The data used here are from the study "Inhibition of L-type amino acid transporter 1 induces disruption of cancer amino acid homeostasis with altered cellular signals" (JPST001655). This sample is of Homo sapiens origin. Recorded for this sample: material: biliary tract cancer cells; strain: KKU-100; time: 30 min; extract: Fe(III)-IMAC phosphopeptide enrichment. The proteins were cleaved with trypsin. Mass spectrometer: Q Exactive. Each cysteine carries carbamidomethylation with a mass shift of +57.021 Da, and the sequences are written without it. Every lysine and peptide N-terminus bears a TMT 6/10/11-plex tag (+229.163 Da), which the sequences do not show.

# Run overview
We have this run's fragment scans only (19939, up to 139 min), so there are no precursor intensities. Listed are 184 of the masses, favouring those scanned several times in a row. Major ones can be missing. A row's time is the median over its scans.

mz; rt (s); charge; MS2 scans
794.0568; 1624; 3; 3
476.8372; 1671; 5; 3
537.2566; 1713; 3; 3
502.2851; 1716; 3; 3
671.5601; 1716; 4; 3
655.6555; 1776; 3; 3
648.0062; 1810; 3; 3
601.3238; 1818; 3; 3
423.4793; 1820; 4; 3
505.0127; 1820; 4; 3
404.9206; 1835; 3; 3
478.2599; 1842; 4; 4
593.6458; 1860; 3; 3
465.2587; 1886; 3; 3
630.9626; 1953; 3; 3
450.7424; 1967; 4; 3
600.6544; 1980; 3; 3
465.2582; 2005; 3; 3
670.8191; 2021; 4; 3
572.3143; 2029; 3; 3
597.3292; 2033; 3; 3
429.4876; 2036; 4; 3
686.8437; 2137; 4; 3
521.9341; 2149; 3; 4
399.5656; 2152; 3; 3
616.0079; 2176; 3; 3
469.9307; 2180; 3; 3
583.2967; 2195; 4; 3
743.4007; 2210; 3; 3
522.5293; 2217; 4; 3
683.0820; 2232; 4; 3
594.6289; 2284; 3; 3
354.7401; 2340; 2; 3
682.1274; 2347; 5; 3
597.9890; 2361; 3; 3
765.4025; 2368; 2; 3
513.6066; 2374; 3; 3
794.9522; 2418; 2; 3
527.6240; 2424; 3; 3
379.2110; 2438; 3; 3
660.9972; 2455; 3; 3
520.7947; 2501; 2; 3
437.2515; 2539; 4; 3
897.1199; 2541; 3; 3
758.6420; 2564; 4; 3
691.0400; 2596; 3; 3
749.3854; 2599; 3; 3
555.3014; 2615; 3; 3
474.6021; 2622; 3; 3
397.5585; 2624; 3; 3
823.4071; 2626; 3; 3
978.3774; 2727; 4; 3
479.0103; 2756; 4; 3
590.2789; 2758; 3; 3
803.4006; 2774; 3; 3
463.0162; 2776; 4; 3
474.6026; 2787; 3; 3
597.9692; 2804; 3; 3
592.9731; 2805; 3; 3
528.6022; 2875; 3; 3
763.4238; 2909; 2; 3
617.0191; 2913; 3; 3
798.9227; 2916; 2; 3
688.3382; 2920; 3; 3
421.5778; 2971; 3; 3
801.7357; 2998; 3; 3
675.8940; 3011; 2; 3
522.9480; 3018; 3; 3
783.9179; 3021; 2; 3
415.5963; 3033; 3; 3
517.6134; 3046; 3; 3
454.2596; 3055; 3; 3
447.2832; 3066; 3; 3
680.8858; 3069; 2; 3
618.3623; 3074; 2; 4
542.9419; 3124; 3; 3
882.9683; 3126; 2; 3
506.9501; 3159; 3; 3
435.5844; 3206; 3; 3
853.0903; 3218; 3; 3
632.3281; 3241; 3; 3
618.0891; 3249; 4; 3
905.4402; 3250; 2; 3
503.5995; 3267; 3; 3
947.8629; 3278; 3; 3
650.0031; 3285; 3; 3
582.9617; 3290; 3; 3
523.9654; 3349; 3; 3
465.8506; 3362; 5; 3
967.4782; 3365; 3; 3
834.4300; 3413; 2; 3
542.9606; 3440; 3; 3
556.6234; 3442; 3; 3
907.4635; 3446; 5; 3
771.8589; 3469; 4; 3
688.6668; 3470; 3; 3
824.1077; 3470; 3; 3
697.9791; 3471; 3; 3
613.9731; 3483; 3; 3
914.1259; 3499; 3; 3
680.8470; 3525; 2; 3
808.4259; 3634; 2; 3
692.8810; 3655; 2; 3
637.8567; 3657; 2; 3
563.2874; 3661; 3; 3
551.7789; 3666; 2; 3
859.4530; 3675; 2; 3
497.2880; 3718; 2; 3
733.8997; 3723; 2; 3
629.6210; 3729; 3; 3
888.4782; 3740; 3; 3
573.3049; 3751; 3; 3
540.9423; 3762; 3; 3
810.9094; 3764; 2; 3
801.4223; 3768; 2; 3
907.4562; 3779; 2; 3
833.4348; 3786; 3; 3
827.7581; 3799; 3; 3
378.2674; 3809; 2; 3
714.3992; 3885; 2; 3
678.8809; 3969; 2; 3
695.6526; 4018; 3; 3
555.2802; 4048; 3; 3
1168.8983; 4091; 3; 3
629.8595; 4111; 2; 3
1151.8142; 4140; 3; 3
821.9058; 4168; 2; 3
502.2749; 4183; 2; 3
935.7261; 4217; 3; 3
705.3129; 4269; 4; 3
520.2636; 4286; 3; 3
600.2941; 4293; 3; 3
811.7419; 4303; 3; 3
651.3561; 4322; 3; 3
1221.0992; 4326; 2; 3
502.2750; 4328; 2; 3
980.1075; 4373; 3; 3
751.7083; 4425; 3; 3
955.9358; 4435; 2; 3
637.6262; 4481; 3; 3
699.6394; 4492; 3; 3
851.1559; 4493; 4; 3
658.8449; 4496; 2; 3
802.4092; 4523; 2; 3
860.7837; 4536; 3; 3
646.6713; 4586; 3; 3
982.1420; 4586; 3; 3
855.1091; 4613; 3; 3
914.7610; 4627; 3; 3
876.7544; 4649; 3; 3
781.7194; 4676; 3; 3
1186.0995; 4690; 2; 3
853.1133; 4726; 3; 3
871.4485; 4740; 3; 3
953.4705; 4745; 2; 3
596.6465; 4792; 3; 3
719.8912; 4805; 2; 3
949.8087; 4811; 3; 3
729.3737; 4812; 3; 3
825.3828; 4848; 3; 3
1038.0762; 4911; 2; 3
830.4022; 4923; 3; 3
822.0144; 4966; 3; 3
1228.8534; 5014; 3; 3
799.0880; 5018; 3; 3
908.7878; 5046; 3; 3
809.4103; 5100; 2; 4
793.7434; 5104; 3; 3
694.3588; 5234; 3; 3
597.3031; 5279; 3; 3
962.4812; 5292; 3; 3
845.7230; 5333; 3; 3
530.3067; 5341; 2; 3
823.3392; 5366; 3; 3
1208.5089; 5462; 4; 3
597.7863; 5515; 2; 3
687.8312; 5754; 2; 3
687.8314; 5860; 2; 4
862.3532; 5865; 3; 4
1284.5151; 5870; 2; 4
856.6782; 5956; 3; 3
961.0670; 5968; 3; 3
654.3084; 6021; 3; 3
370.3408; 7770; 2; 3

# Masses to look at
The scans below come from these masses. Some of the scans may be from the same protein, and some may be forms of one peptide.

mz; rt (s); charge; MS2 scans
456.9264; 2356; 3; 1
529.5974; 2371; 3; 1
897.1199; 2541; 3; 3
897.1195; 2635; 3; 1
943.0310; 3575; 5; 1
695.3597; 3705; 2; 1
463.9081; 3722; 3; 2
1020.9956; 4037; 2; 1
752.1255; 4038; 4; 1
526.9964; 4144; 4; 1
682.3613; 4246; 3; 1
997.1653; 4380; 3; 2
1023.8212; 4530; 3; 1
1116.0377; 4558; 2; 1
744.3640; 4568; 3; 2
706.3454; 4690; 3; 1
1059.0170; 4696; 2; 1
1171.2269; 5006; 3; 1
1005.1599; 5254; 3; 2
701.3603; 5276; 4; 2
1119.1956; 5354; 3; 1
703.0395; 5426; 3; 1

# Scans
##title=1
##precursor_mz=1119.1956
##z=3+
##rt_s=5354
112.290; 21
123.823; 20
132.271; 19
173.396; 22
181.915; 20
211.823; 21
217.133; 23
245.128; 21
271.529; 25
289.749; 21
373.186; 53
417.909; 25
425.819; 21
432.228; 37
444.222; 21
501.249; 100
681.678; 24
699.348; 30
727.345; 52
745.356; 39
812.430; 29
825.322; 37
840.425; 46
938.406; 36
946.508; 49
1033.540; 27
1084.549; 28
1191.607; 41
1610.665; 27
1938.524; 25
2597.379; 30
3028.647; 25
Rank 1: SDS(+79.97)PEIPFQAAAGPSDGLDASSPGNSFVGLR
Confidence in the match: high
Assignments:
PF-CO internal: 217.133
PF internal: 245.128
PFQ internal: 373.186
b2: 432.228
PFQA internal: 444.222
b3-H3PO4: 501.249
b5-H3PO4: 727.345
b5: 825.322
b6-H3PO4: 840.425
b6: 938.406
y9: 946.508
y10: 1033.540
b8-H3PO4: 1084.549
y12: 1191.607

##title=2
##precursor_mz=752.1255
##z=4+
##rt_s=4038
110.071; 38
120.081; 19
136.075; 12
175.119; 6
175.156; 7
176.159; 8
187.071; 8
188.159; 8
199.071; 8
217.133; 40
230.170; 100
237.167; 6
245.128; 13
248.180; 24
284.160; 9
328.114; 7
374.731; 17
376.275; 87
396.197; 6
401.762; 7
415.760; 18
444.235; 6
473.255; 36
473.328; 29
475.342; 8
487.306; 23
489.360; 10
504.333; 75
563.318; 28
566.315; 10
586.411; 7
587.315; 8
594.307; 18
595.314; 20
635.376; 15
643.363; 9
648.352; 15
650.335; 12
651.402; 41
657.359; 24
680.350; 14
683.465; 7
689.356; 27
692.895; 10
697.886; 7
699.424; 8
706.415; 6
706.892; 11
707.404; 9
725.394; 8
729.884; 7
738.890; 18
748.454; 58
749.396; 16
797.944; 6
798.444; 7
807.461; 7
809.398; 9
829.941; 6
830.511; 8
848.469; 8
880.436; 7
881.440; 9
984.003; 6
Rank 1: QDKPM(+15.99)DTSVLS(+79.97)EEGGEPFQK
Confidence in the match: low
Other candidates: QDKPM(+15.99)DTS(+79.97)VLSEEGGEPFQK [very low]; QDKPM(+15.99)DT(+79.97)SVLSEEGGEPFQK [very low]
Assignments (best match):
immonium F: 120.081
EG internal: 187.071
PF-CO internal: 217.133
intact tag: 230.170
PF internal: 245.128
y4++: 374.731
y1: 376.275
b3++: 415.760
b2: 473.255
y2-NH3: 487.306
y2: 504.333
b6++: 595.314
y3: 651.402
b8-H2O++: 680.350
b8++: 689.356
b9-H2O++: 729.884
b9++: 738.890
y4: 748.454
b11-H3PO4++: 829.941
b3: 830.511

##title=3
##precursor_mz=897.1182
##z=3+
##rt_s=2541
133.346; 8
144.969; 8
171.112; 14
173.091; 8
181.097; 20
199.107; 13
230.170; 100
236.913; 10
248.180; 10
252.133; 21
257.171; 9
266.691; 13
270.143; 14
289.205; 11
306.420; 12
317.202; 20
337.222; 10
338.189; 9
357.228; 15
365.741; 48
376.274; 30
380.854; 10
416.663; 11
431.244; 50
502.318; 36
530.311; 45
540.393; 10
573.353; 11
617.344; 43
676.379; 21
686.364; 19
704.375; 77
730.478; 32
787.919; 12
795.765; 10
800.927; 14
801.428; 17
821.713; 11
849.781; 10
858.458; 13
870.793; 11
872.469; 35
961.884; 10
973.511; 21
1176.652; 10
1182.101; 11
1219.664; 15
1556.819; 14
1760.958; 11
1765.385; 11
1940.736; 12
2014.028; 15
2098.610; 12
Rank 1: SNVSSPATPTASSSSSTT(+79.97)PTRK
Confidence in the match: very low
Other candidates: SNVSSPATPTAS(+79.97)SSSSTTPTRK [very low]; SNVSSPATPT(+79.97)ASSSSSTTPTRK [very low]; SNVSSPATPTASS(+79.97)SSSTTPTRK [very low]
Assignments (best match):
TP-CO internal: 171.112
AT internal: 173.091
TP-H2O internal: 181.097
TP internal: 199.107
intact tag: 230.170
PAT-H2O internal: 252.133
y2++: 266.691
PAT internal: 270.143
a1: 289.205
b1: 317.202
y4-NH3++: 357.228
y4++: 365.741
y1: 376.274
b2: 431.244
a3: 502.318
b3: 530.311
b4: 617.344
a5: 676.379
b5-H2O: 686.364
b5: 704.375
y4: 730.478
b6: 801.428
b7: 872.469
b8: 973.511

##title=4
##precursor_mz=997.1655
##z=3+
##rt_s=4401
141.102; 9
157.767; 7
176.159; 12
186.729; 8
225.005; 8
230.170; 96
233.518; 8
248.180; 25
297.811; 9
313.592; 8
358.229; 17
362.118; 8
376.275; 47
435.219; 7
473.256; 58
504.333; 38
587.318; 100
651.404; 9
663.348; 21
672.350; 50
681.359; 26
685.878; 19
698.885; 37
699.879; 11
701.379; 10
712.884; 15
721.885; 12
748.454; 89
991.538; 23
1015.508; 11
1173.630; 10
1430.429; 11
Rank 1: QDKPMDTS(+79.97)VLSEEGGEPFQK
Confidence in the match: low
Other candidates: QDKPMDT(+79.97)SVLSEEGGEPFQK [very low]; QDKPMDTSVLS(+79.97)EEGGEPFQK [very low]
Assignments (best match):
intact tag: 230.170
b1: 358.229
y1: 376.275
b2: 473.256
y2: 504.333
b6++: 587.318
y3: 651.404
b8-H3PO4++: 672.350
DKPM internal: 701.379
b9-H3PO4++: 721.885
y4: 748.454
y7: 991.538
b6: 1173.630

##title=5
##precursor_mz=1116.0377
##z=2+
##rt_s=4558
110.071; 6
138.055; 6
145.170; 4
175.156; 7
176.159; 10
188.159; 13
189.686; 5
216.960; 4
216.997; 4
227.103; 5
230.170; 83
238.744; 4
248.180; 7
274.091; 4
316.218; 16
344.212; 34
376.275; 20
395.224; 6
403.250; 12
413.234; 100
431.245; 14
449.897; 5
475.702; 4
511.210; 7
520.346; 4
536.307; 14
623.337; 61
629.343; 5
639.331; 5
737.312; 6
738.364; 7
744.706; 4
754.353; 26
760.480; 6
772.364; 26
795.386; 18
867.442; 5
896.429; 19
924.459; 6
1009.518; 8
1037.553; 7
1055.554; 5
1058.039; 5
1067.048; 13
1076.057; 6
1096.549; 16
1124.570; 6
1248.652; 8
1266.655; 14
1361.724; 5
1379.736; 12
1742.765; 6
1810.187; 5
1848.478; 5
Rank 1: NS(+79.97)PEDLGLSLTGDSCK
Confidence in the match: very high
Assignments:
PE internal: 227.103
intact tag: 230.170
a1: 316.218
b1: 344.212
y1: 376.275
b2-H3PO4: 413.234
b2: 511.210
y2: 536.307
y3: 623.337
b4-H3PO4: 639.331
b4: 737.312
y4: 738.364
b5-H3PO4: 754.353
y5: 795.386
b6-H3PO4: 867.442
y6: 896.429
b7-H3PO4: 924.459
y7: 1009.518
b8-H3PO4: 1037.553
prec-H3PO4++: 1067.048
y8: 1096.549
b9-H3PO4: 1124.570
y10-H2O: 1248.652
y10: 1266.655
y11-H2O: 1361.724
y11: 1379.736

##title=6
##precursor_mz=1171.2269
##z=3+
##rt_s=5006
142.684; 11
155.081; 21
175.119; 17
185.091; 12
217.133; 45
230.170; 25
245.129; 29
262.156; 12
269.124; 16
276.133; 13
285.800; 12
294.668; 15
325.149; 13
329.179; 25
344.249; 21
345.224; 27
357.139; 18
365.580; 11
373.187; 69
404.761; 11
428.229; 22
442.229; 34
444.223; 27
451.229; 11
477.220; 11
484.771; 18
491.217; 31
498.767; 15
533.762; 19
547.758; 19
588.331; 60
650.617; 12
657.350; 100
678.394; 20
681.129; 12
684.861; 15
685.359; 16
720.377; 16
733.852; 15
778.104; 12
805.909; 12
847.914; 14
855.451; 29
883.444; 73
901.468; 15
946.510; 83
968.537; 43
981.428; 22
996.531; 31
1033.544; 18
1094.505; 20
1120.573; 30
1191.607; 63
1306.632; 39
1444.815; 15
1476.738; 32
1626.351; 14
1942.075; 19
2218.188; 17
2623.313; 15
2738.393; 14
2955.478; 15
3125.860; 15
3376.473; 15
Against scan 1, the neutral mass is about 156.09 Da heavier. The peaks in common include that scan's y9, y10 and y12. Shifted by that mass: scan 1's b2 to 588.331 (b3 here), b5 to 981.428 (b6 here), b6 to 1094.505 (b7 here).
Rank 1: RSDS(+79.97)PEIPFQAAAGPSDGLDASSPGNSFVGLR
Confidence in the match: high
Assignments:
GP internal: 155.081
y1: 175.119
PS internal: 185.091
PF-CO internal: 217.133
intact tag: 230.170
PF internal: 245.129
PGN internal: 269.124
FQ internal: 276.133
b3++: 294.668
b4-H3PO4++: 329.179
y3: 345.224
GPSD internal: 357.139
PFQ internal: 373.187
b6-H3PO4++: 442.229
PFQA internal: 444.223
b6++: 491.217
b7-H3PO4++: 498.767
b7++: 547.758
b3: 588.331
b4-H3PO4: 657.350
y6: 678.394
b10-H3PO4++: 684.861
b10-H3PO4++ isotope: 685.359
b11-H3PO4++: 720.377
b10++: 733.852
b6-H3PO4: 883.444
y9: 946.510
b6: 981.428
b7-H3PO4: 996.531
y10: 1033.544
b7: 1094.505
y11: 1120.573
y12: 1191.607
y13: 1306.632
y15: 1476.738

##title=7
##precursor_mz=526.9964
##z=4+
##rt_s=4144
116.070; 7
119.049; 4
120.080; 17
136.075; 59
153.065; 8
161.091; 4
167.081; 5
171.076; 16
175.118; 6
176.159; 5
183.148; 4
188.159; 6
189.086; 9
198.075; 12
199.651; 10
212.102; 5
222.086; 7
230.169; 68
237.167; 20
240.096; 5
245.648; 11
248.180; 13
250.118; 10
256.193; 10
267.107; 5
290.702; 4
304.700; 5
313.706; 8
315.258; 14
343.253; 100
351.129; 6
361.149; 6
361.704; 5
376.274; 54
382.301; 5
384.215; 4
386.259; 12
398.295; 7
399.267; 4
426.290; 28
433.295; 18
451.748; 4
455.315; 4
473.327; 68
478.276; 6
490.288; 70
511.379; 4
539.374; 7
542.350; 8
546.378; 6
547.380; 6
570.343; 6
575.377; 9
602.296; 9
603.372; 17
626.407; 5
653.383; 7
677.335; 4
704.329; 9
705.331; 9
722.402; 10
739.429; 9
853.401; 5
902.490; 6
Rank 1: LM(+15.99)LS(+79.97)TSEYSQS(+79.97)PK
Confidence in the match: very low
Other candidates: LM(+15.99)LST(+79.97)SEYSQS(+79.97)PK [very low]; LM(+15.99)LSTSEYS(+79.97)QS(+79.97)PK [very low]; LM(+15.99)LSTS(+79.97)EYSQS(+79.97)PK [very low]
Assignments (best match):
immonium Y: 136.075
TS-CO internal: 161.091
TS-H2O internal: 171.076
TS internal: 189.086
intact tag: 230.169
y2++: 237.167
a1: 315.258
b1: 343.253
y1: 376.274
b2-CH4SO: 426.290
y2-H2O: 455.315
y2: 473.327
b2: 490.288
b3-CH4SO: 539.374
y3-H3PO4: 542.350
a3: 575.377
b3: 603.372
b5-H2O: 853.401

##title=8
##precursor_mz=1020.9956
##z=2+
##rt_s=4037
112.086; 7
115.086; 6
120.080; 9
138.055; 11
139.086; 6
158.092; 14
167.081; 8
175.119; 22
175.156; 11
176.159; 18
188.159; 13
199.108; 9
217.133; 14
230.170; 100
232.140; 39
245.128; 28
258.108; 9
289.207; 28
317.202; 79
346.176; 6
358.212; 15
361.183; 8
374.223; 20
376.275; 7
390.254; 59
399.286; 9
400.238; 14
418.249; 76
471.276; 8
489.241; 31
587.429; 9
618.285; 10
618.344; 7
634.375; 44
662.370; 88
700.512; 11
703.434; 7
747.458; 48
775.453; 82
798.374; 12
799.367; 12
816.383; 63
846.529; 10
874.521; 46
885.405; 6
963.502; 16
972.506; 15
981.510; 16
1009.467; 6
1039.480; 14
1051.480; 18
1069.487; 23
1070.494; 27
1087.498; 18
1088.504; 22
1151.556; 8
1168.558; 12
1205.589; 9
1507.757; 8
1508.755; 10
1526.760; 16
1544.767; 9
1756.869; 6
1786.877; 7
Rank 1: STPFIVPSS(+79.97)PTEQEGR
Confidence in the match: high
Other candidates: STPFIVPS(+79.97)SPTEQEGR [very low]
Assignments (best match):
immonium R-NH3: 112.086
immonium F: 120.080
y1-NH3: 158.092
y1: 175.119
TP internal: 199.108
PF-CO internal: 217.133
intact tag: 230.170
y2: 232.140
PF internal: 245.128
EQ internal: 258.108
a1: 289.207
b1: 317.202
TPF internal: 346.176
PFI internal: 358.212
y3: 361.183
a2: 390.254
b2-H2O: 400.238
b2: 418.249
y4: 489.241
y5: 618.285
a4: 634.375
b4: 662.370
a5: 747.458
b5: 775.453
y7-H2O: 798.374
y7: 816.383
a6: 846.529
b6: 874.521
y8-H3PO4: 885.405
y10-H3PO4: 1069.487
y10-H3PO4 isotope: 1070.494
y11-H3PO4: 1168.558

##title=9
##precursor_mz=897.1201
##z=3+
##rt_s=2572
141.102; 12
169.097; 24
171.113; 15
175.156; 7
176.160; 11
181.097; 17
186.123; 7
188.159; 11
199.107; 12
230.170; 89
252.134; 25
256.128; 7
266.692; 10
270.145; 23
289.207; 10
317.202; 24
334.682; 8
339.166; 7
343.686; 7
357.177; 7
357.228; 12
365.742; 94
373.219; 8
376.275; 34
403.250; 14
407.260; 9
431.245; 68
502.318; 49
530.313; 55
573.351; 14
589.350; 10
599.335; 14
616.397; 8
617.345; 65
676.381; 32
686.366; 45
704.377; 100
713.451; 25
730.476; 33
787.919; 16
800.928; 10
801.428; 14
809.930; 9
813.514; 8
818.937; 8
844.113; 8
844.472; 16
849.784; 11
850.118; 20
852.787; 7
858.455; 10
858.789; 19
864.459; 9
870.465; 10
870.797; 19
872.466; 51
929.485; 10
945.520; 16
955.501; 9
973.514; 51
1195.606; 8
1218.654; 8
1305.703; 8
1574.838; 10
Rank 1: SNVSSPATPTASSSSSTT(+79.97)PTRK
Confidence in the match: high
Assignments:
PA-CO internal: 141.102
PA internal: 169.097
TP-CO internal: 171.113
TP-H2O internal: 181.097
TP internal: 199.107
intact tag: 230.170
PAT-H2O internal: 252.134
SPA internal: 256.128
y2++: 266.692
PAT internal: 270.145
a1: 289.207
b1: 317.202
SPAT internal: 357.177
y4-NH3++: 357.228
y4++: 365.742
y1: 376.275
a2: 403.250
y5-H3PO4++: 407.260
b2: 431.245
a3: 502.318
b3: 530.313
a4: 589.350
b4-H2O: 599.335
y3-NH3: 616.397
b4: 617.345
a5: 676.381
b5-H2O: 686.366
b5: 704.377
y4-NH3: 713.451
y4: 730.476
b6: 801.428
y14-H3PO4++: 809.930
y5-H3PO4: 813.514
a7: 844.472
prec-H3PO4+++: 864.459
b7: 872.466
a8: 945.520
b8-H2O: 955.501
b8: 973.514

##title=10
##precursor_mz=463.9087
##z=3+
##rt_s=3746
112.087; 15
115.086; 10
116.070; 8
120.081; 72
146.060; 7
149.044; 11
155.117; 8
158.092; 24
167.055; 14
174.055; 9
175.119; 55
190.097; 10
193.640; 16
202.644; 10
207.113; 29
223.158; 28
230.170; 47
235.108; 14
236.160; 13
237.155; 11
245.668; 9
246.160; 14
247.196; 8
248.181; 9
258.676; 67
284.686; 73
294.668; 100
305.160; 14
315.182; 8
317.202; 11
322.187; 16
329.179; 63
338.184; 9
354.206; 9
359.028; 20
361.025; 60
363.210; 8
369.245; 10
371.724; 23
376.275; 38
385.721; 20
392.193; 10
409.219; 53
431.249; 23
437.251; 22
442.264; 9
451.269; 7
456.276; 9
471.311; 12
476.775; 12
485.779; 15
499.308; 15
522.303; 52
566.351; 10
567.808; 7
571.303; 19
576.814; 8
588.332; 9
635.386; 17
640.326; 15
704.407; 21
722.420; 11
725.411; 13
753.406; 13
Rank 1: RSDS(+79.97)LLSFR
Confidence in the match: very high
Assignments:
immonium R-NH3: 112.087
immonium F: 120.081
y1-NH3: 158.092
y1: 175.119
b1++: 193.640
SF-CO internal: 207.113
intact tag: 230.170
SF internal: 235.108
b2++: 237.155
b3++: 294.668
y2-NH3: 305.160
y2: 322.187
b4-H3PO4++: 329.179
b5-H3PO4++: 385.721
y3-NH3: 392.193
y3: 409.219
prec-H3PO4+++: 431.249
b6-H3PO4++: 442.264
b2-NH3: 456.276
b7-H3PO4++: 485.779
y4: 522.303
b3-NH3: 571.303
b3: 588.332
y5: 635.386
y6-H3PO4: 704.407

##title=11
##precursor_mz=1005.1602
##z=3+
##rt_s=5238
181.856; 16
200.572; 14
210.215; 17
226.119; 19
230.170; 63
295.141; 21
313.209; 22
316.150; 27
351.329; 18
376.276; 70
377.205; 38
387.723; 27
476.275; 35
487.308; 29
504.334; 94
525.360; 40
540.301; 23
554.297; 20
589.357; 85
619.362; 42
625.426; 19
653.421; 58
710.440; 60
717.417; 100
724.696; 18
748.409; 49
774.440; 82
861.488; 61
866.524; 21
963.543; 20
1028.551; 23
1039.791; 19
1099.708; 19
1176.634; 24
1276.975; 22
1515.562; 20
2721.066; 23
Rank 1: M(+15.99)VIQGPSS(+79.97)PQGEAMVTDVLEDQK
Confidence in the match: moderate
Other candidates: M(+15.99)VIQGPS(+79.97)SPQGEAMVTDVLEDQK [very low]
Assignments (best match):
PQ internal: 226.119
intact tag: 230.170
VTD internal: 316.150
y1: 376.276
b1: 377.205
b2: 476.275
y2-NH3: 487.308
y2: 504.334
b3-CH4SO: 525.360
b3: 589.357
y3: 619.362
b4-CH4SO: 653.421
b5-CH4SO: 710.440
b4: 717.417
y4: 748.409
b5: 774.440
y5: 861.488
y8: 1176.634

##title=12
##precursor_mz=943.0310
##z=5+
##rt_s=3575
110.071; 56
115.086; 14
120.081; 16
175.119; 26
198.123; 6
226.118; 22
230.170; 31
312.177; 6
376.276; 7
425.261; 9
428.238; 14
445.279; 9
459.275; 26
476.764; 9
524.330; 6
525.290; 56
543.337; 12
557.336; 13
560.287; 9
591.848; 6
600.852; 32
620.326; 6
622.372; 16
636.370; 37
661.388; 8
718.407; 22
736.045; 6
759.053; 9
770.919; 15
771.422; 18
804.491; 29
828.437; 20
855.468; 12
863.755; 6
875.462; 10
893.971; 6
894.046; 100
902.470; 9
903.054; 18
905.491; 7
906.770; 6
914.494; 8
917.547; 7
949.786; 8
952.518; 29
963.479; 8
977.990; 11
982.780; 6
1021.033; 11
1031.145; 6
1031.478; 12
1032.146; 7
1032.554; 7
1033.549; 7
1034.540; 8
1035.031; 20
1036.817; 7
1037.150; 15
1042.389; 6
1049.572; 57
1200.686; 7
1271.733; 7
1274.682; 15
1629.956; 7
Rank 1: GSGEKPVSAPGDDTES(+79.97)LHS(+79.97)QGEEEFDMPQPPHGHVLHR isolated at M+2
Confidence in the match: low
Other candidates: GSGEKPVSAPGDDT(+79.97)ESLHS(+79.97)QGEEEFDMPQPPHGHVLHR isolated at M+2 [very low]
Assignments (best match):
immonium H: 110.071
immonium F: 120.081
y1: 175.119
PQ-CO internal: 198.123
PQ internal: 226.118
intact tag: 230.170
y2: 312.177
y3: 425.261
y7++: 428.238
b5++: 459.275
y8++: 476.764
y4: 524.330
y9++: 525.290
b7++: 557.336
b4: 560.287
b8-H2O++: 591.848
b8++: 600.852
b9++: 636.370
y5: 661.388
y6: 718.407
b12++: 770.919
b12++ isotope: 771.422
b13++: 828.437
y7: 855.468
b5: 917.547
y8: 952.518
b16-H3PO4++: 977.990
y9-NH3: 1032.554
y9-NH3 isotope: 1033.549
b17-H3PO4++: 1034.540
y9: 1049.572
b8: 1200.686
b9: 1271.733
y11: 1274.682

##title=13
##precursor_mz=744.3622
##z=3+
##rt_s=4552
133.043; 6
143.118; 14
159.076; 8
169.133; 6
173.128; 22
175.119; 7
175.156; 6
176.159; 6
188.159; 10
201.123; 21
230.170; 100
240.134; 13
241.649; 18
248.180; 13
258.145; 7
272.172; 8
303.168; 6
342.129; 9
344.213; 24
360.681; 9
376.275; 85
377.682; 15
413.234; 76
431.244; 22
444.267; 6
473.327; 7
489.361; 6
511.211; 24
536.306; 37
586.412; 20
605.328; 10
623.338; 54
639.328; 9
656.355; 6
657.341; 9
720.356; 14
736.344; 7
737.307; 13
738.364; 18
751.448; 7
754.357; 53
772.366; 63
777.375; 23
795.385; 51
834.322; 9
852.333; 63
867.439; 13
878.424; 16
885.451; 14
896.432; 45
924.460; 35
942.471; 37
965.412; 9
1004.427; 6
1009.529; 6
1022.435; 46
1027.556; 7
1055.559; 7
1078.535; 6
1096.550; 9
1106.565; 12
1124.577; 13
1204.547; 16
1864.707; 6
Same neutral mass as scan 5, in a different charge state and at about the same time. Recurring here: scan 5's b4, y1, y2, y3, y4, y5, y6 and y8.
Rank 1: NS(+79.97)PEDLGLSLTGDSCK
Confidence in the match: very high
Assignments:
immonium C(cam): 133.043
TG internal: 159.076
LS-CO internal: 173.128
LS internal: 201.123
intact tag: 230.170
GLS-H2O internal: 240.134
GLS internal: 258.145
y3-H2O++: 303.168
PED internal: 342.129
b1: 344.213
y4-H2O++: 360.681
y1: 376.275
b2-H3PO4: 413.234
b2: 511.211
y2: 536.306
y3-H2O: 605.328
y3: 623.338
b4-H3PO4: 639.328
y4-H2O: 720.356
b4: 737.307
y4: 738.364
b5-H3PO4: 754.357
y5-H2O: 777.375
y5: 795.385
b5-H2O: 834.322
b5: 852.333
b6-H3PO4: 867.439
y6-H2O: 878.424
y6: 896.432
b7-H3PO4: 924.460
b6: 965.412
b7-H2O: 1004.427
b7: 1022.435
y8-H2O: 1078.535
y8: 1096.550
b9-H3PO4: 1124.577
b9-H2O: 1204.547

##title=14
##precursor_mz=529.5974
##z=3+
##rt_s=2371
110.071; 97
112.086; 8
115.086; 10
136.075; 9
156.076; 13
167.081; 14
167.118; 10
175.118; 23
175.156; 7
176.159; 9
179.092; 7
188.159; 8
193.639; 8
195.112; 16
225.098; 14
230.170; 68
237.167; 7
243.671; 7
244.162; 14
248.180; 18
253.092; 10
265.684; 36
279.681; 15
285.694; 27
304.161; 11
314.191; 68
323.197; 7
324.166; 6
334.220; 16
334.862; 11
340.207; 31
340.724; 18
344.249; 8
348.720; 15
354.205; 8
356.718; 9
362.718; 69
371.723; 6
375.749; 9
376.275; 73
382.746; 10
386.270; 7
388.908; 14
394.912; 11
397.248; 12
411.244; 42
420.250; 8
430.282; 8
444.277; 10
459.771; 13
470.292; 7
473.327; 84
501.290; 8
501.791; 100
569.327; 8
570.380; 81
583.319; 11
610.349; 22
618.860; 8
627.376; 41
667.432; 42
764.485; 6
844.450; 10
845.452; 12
Rank 1: YKHDYVS(+79.97)H
Confidence in the match: high
Other candidates: YKHDY(+79.97)VSH [very low]
Assignments (best match):
immonium H: 110.071
immonium Y: 136.075
y1: 156.076
y2-H3PO4: 225.098
intact tag: 230.170
y3-H3PO4: 324.166
b2++: 375.749
b3++: 444.277
b4++: 501.791
b5++: 583.319

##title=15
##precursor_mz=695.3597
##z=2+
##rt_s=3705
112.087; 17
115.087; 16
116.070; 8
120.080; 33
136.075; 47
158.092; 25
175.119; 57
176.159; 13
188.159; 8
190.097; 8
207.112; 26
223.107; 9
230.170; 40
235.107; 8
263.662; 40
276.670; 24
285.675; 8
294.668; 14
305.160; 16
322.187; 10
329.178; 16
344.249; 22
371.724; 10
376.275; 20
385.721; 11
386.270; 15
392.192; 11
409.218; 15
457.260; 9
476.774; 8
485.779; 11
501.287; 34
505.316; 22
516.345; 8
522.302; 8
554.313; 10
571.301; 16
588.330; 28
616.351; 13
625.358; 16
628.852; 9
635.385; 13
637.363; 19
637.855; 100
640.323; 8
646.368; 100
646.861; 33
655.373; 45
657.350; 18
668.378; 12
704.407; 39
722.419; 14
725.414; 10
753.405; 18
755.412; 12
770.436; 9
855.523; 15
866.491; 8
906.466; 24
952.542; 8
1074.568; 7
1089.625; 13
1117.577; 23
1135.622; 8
The same neutral mass as scan 10, at another charge. Shared peaks include that scan's b3, y1, y2, y3, y4 and y5.
Rank 1: RSDS(+79.97)LLSFR
Confidence in the match: very high
Assignments:
immonium R-NH3: 112.087
immonium F: 120.080
y1-NH3: 158.092
y1: 175.119
intact tag: 230.170
y2-NH3: 305.160
y2: 322.187
b4-H3PO4++: 329.178
b5-H3PO4++: 385.721
b1: 386.270
y3-NH3: 392.192
y3: 409.218
b7-H3PO4++: 485.779
y4: 522.302
b3-NH3: 571.301
b3: 588.330
y5: 635.385
prec-H3PO4++: 646.368
b4-H3PO4: 657.350
y6-H3PO4: 704.407
b5-H3PO4: 770.436
y8-H3PO4: 906.466

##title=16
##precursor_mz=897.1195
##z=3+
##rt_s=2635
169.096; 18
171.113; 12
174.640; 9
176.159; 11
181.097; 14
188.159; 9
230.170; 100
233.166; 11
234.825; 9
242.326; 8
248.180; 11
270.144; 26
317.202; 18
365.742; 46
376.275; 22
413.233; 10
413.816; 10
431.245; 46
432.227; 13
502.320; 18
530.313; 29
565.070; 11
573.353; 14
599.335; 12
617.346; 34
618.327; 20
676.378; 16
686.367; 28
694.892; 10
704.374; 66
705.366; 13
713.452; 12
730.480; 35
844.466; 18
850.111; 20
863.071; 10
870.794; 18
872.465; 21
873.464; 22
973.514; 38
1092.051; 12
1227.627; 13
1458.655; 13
Rank 1: SNVSSPATPTASSSSSTT(+79.97)PTRK
Confidence in the match: low
Other candidates: SNVSSPATPTASSSSS(+79.97)TTPTRK [very low]; SNVSSPATPTASSSS(+79.97)STTPTRK [very low]; SNVSSPATPTASS(+79.97)SSSTTPTRK [very low]
Assignments (best match):
PA internal: 169.096
intact tag: 230.170
PAT internal: 270.144
b1: 317.202
y4++: 365.742
y1: 376.275
b2-H2O: 413.233
b2: 431.245
a3: 502.320
b3: 530.313
b4-H2O: 599.335
b4: 617.346
a5: 676.378
b5-H2O: 686.367
b5: 704.374
y4-NH3: 713.452
y4: 730.480
b7: 872.465
b7 isotope: 873.464
b8: 973.514

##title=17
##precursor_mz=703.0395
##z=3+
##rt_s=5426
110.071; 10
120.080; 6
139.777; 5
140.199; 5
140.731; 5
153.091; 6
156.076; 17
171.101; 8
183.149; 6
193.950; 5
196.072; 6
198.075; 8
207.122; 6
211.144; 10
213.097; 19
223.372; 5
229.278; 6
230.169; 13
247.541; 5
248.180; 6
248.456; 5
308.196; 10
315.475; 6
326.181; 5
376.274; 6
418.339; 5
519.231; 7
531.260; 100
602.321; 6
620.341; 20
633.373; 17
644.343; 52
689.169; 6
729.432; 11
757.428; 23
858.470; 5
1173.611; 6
Rank 1: EGDIIPPLTGAT(+79.97)PPLIGH
Confidence in the match: moderate
Other candidates: EGDIIPPLT(+79.97)GATPPLIGH [very low]
Assignments (best match):
immonium H: 110.071
y1: 156.076
IP-CO internal: 183.149
IP internal: 211.144
y2: 213.097
intact tag: 230.169
IPP internal: 308.196
y3: 326.181
b3: 531.260
y6: 633.373
b4: 644.343
a5: 729.432
b5: 757.428

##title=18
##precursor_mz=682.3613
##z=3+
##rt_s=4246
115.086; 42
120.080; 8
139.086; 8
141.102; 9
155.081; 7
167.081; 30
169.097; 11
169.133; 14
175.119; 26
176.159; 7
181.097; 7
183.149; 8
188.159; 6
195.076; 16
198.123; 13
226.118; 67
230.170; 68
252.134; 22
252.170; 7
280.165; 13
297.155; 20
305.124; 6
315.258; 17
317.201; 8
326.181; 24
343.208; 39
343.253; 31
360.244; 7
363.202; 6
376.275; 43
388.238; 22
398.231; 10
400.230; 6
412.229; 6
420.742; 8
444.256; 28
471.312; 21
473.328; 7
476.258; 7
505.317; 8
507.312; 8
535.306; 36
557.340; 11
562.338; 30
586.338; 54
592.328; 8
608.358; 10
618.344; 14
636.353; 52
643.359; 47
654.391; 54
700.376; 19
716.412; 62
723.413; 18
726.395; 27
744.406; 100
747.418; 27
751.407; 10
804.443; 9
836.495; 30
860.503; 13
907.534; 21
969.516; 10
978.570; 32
Rank 1: LQDGTPQAALS(+79.97)PLTPAR
Confidence in the match: very high
Assignments:
PA-CO internal: 141.102
PA internal: 169.097
y1: 175.119
PQ-CO internal: 198.123
PQ internal: 226.118
intact tag: 230.170
PQA internal: 297.155
a1: 315.258
y3-NH3: 326.181
y3: 343.208
b1: 343.253
y4: 444.256
b2: 471.312
y5: 557.340
b3: 586.338
b4: 643.359
y6: 654.391
a5: 716.412
y7-H3PO4: 723.413
b5-H2O: 726.395
b5: 744.406
y8-H3PO4: 836.495
y9-H3PO4: 907.534
b7: 969.516
y10-H3PO4: 978.570

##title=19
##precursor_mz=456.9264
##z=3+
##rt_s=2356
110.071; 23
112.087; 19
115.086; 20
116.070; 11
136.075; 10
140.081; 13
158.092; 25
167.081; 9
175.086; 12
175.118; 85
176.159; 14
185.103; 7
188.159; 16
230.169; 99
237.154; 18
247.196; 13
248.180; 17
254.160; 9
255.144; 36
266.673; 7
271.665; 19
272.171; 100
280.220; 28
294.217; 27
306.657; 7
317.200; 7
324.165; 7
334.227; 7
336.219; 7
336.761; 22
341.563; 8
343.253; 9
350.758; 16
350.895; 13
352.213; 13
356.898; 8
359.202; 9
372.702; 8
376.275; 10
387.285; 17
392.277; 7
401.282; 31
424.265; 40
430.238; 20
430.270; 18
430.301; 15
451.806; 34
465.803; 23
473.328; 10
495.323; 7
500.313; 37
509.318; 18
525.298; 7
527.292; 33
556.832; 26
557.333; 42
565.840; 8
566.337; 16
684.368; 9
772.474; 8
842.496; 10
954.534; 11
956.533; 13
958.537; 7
Rank 1: KITES(+79.97)PR
Confidence in the match: very high
Assignments:
immonium R-NH3: 112.087
y1-NH3: 158.092
y1: 175.118
intact tag: 230.169
y2-H2O: 254.160
y2-NH3: 255.144
y2: 272.171
b1++: 294.217
b2++: 350.758
b3-H2O++: 392.277
b3++: 401.282
prec-H3PO4+++: 424.265
b4++: 465.803
b5-H3PO4++: 500.313
y6-H3PO4: 684.368

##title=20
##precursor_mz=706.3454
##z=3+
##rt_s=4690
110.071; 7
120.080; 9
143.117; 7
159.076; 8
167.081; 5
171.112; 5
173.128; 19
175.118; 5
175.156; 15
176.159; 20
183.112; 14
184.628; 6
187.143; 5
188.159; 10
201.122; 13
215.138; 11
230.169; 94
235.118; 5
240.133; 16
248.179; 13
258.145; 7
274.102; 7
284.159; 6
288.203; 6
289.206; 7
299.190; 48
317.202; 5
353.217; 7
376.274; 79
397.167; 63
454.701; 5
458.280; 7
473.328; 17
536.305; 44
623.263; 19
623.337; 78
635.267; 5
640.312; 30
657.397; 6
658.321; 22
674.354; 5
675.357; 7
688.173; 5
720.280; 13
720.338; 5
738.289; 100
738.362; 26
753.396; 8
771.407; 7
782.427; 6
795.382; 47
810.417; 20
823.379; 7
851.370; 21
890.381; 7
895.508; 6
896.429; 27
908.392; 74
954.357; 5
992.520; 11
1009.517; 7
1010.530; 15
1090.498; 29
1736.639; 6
Compared with scan 5, the neutral mass is about 114.05 Da lighter. Shared peaks include scan 5's y1, y2, y3, y4, y5, y6 and y7. Shifted by that mass: scan 5's b2 to 397.167 (b1 here), b4 to 623.263 (b3 here).
Rank 1: S(+79.97)PEDLGLSLTGDSCK
Confidence in the match: very high
Assignments:
LG-CO internal: 143.117
TG internal: 159.076
LG internal: 171.112
LS-CO internal: 173.128
LS-H2O internal: 183.112
LT-CO internal: 187.143
LS internal: 201.122
LT internal: 215.138
intact tag: 230.169
GLS-H2O internal: 240.133
GLS internal: 258.145
TGD internal: 274.102
y1: 376.274
b1: 397.167
y2: 536.305
b3: 623.263
y3: 623.337
b4-H3PO4: 640.312
b4-H2O: 720.280
b4: 738.289
y4: 738.362
b5-H3PO4: 753.396
y5: 795.382
b6-H3PO4: 810.417
a5: 823.379
b5: 851.370
b6-H2O: 890.381
y6: 896.429
b6: 908.392
y7: 1009.517
b8-H3PO4: 1010.530
b8-H2O: 1090.498

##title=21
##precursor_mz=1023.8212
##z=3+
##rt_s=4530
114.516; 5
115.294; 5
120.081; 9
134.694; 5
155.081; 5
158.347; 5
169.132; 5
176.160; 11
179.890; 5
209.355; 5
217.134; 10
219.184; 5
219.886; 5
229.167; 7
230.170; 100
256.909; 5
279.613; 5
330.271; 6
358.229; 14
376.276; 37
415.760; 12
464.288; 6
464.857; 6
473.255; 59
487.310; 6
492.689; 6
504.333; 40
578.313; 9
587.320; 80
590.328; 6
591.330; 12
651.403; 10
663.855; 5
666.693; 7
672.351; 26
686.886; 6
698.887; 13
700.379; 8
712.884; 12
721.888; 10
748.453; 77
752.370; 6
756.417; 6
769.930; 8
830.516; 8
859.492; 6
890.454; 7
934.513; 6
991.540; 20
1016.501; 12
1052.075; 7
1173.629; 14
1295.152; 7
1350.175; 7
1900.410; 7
Rank 1: QDKPMDTS(+79.97)VLS(+79.97)EEGGEPFQK
Confidence in the match: moderate
Other candidates: QDKPMDT(+79.97)SVLS(+79.97)EEGGEPFQK [very low]
Assignments (best match):
immonium F: 120.081
intact tag: 230.170
b1: 358.229
y1: 376.276
b3++: 415.760
b4++: 464.288
b2: 473.255
y2-NH3: 487.310
y2: 504.333
b6-H2O++: 578.313
b6++: 587.320
y3: 651.403
b8-H3PO4++: 672.351
b9-H3PO4++: 721.888
y4: 748.453
b3: 830.516
y5-H2O: 859.492
y6: 934.513
y7: 991.540
b6: 1173.629

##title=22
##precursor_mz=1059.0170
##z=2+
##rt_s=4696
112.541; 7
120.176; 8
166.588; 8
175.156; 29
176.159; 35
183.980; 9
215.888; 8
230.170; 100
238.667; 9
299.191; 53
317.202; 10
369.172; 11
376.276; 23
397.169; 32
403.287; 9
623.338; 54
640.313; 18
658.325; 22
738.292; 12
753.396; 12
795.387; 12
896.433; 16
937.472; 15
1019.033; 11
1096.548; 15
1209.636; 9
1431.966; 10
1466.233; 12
Same neutral mass as scan 20, at another charge and at about the same time. Shared peaks include that scan's b1, b4, y1, y3, y5 and y6.
Rank 1: S(+79.97)PEDLGLSLTGDSCK
Confidence in the match: very high
Assignments:
intact tag: 230.170
a1: 369.172
y1: 376.276
b1: 397.169
y3: 623.338
b4-H3PO4: 640.313
b4: 738.292
b5-H3PO4: 753.396
y5: 795.387
y6: 896.433
y8: 1096.548
y9: 1209.636

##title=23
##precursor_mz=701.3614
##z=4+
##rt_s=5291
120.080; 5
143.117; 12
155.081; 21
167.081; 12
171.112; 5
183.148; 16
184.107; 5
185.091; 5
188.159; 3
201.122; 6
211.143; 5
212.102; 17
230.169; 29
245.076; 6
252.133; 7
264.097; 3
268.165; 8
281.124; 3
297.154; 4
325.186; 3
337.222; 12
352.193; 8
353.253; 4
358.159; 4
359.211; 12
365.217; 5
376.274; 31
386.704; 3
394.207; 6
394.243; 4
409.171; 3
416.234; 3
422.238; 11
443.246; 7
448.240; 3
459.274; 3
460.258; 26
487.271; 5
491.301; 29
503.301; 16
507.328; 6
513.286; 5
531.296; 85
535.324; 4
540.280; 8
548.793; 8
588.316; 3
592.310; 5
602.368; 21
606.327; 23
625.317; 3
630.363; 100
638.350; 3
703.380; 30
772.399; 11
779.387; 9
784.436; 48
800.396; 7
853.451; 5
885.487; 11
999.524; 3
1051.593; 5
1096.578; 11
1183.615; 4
Rank 1: ETAVPGPLGIEDISPNLS(+79.97)PDDK
Confidence in the match: very high
Assignments:
AV-CO internal: 143.117
PG internal: 155.081
SP-H2O internal: 167.081
AV internal: 171.112
PL-CO internal: 183.148
PN-CO internal: 184.107
SP internal: 185.091
IS internal: 201.122
PL internal: 211.143
PN internal: 212.102
intact tag: 230.169
ED internal: 245.076
PGP internal: 252.133
AVP internal: 268.165
PNL internal: 325.186
y4++: 352.193
IED internal: 358.159
b1: 359.211
PGPL internal: 365.217
y1: 376.274
y5-H3PO4++: 386.704
PGPLG internal: 422.238
y6-H3PO4++: 443.246
b2: 460.258
y2: 491.301
a3: 503.301
b3-H2O: 513.286
b3: 531.296
PGPLGI internal: 535.324
y8-H3PO4++: 548.793
y3-H2O: 588.316
y9-H3PO4++: 592.310
a4: 602.368
y3: 606.327
PLGIED internal: 625.317
b4: 630.363
y4: 703.380
y5-H3PO4: 772.399
b6: 784.436
y6-H3PO4: 885.487
y7-H3PO4: 999.524
b9: 1051.593
y8-H3PO4: 1096.578
y9-H3PO4: 1183.615

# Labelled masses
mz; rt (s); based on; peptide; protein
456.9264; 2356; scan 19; KITES(+79.97)PR; TP53BP1
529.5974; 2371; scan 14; YKHDYVS(+79.97)H (site uncertain); TP53BP1
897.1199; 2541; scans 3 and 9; SNVSSPATPTASSSSSTT(+79.97)PTRK; TP53BP1
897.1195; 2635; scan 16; SNVSSPATPTASSSSSTT(+79.97)PTRK (only a guess); TP53BP1, if the peptide is right
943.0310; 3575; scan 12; GSGEKPVSAPGDDTES(+79.97)LHS(+79.97)QGEEEFDMPQPPHGHVLHR isolated at M+2 (site uncertain); TP53BP1
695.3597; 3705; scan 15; RSDS(+79.97)LLSFR; CDC42EP1
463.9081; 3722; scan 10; RSDS(+79.97)LLSFR; CDC42EP1
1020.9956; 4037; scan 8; STPFIVPSS(+79.97)PTEQEGR (site uncertain); TP53BP1
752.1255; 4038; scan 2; QDKPM(+15.99)DTSVLS(+79.97)EEGGEPFQK (site uncertain); TP53BP1
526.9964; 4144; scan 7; LM(+15.99)LS(+79.97)TSEYSQS(+79.97)PK (only a guess); TP53BP1, if the peptide is right
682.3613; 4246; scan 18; LQDGTPQAALS(+79.97)PLTPAR; SMTN
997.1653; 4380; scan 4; QDKPMDTS(+79.97)VLSEEGGEPFQK (site uncertain); TP53BP1
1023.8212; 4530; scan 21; QDKPMDTS(+79.97)VLS(+79.97)EEGGEPFQK (site uncertain); TP53BP1
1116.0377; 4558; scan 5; NS(+79.97)PEDLGLSLTGDSCK; TP53BP1
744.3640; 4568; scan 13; NS(+79.97)PEDLGLSLTGDSCK; TP53BP1
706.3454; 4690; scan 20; S(+79.97)PEDLGLSLTGDSCK; TP53BP1
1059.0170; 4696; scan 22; S(+79.97)PEDLGLSLTGDSCK; TP53BP1
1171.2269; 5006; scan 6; RSDS(+79.97)PEIPFQAAAGPSDGLDASSPGNSFVGLR; TP53BP1
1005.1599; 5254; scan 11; M(+15.99)VIQGPSS(+79.97)PQGEAMVTDVLEDQK (site uncertain); TP53BP1
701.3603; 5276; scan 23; ETAVPGPLGIEDISPNLS(+79.97)PDDK; TP53BP1
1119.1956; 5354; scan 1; SDS(+79.97)PEIPFQAAAGPSDGLDASSPGNSFVGLR; TP53BP1
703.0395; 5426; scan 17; EGDIIPPLTGAT(+79.97)PPLIGH (site uncertain); TP53BP1

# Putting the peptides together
- Scans 1, 2, 4, 5, 6, 8, 9, 11, 12, 13, 14, 17, 19, 20, 21, 22 and 23: 13 peptides of TP53-binding protein 1 (TP53BP1, Q12888). These scans cover residues 372-407, 499-514, 911-928, 1107-1129, 1201-1238, 1413-1434, 1459-1490, 1631-1658 and 1965-1972 of its 1972 residues. Scans 3, 7 and 16 may belong here too.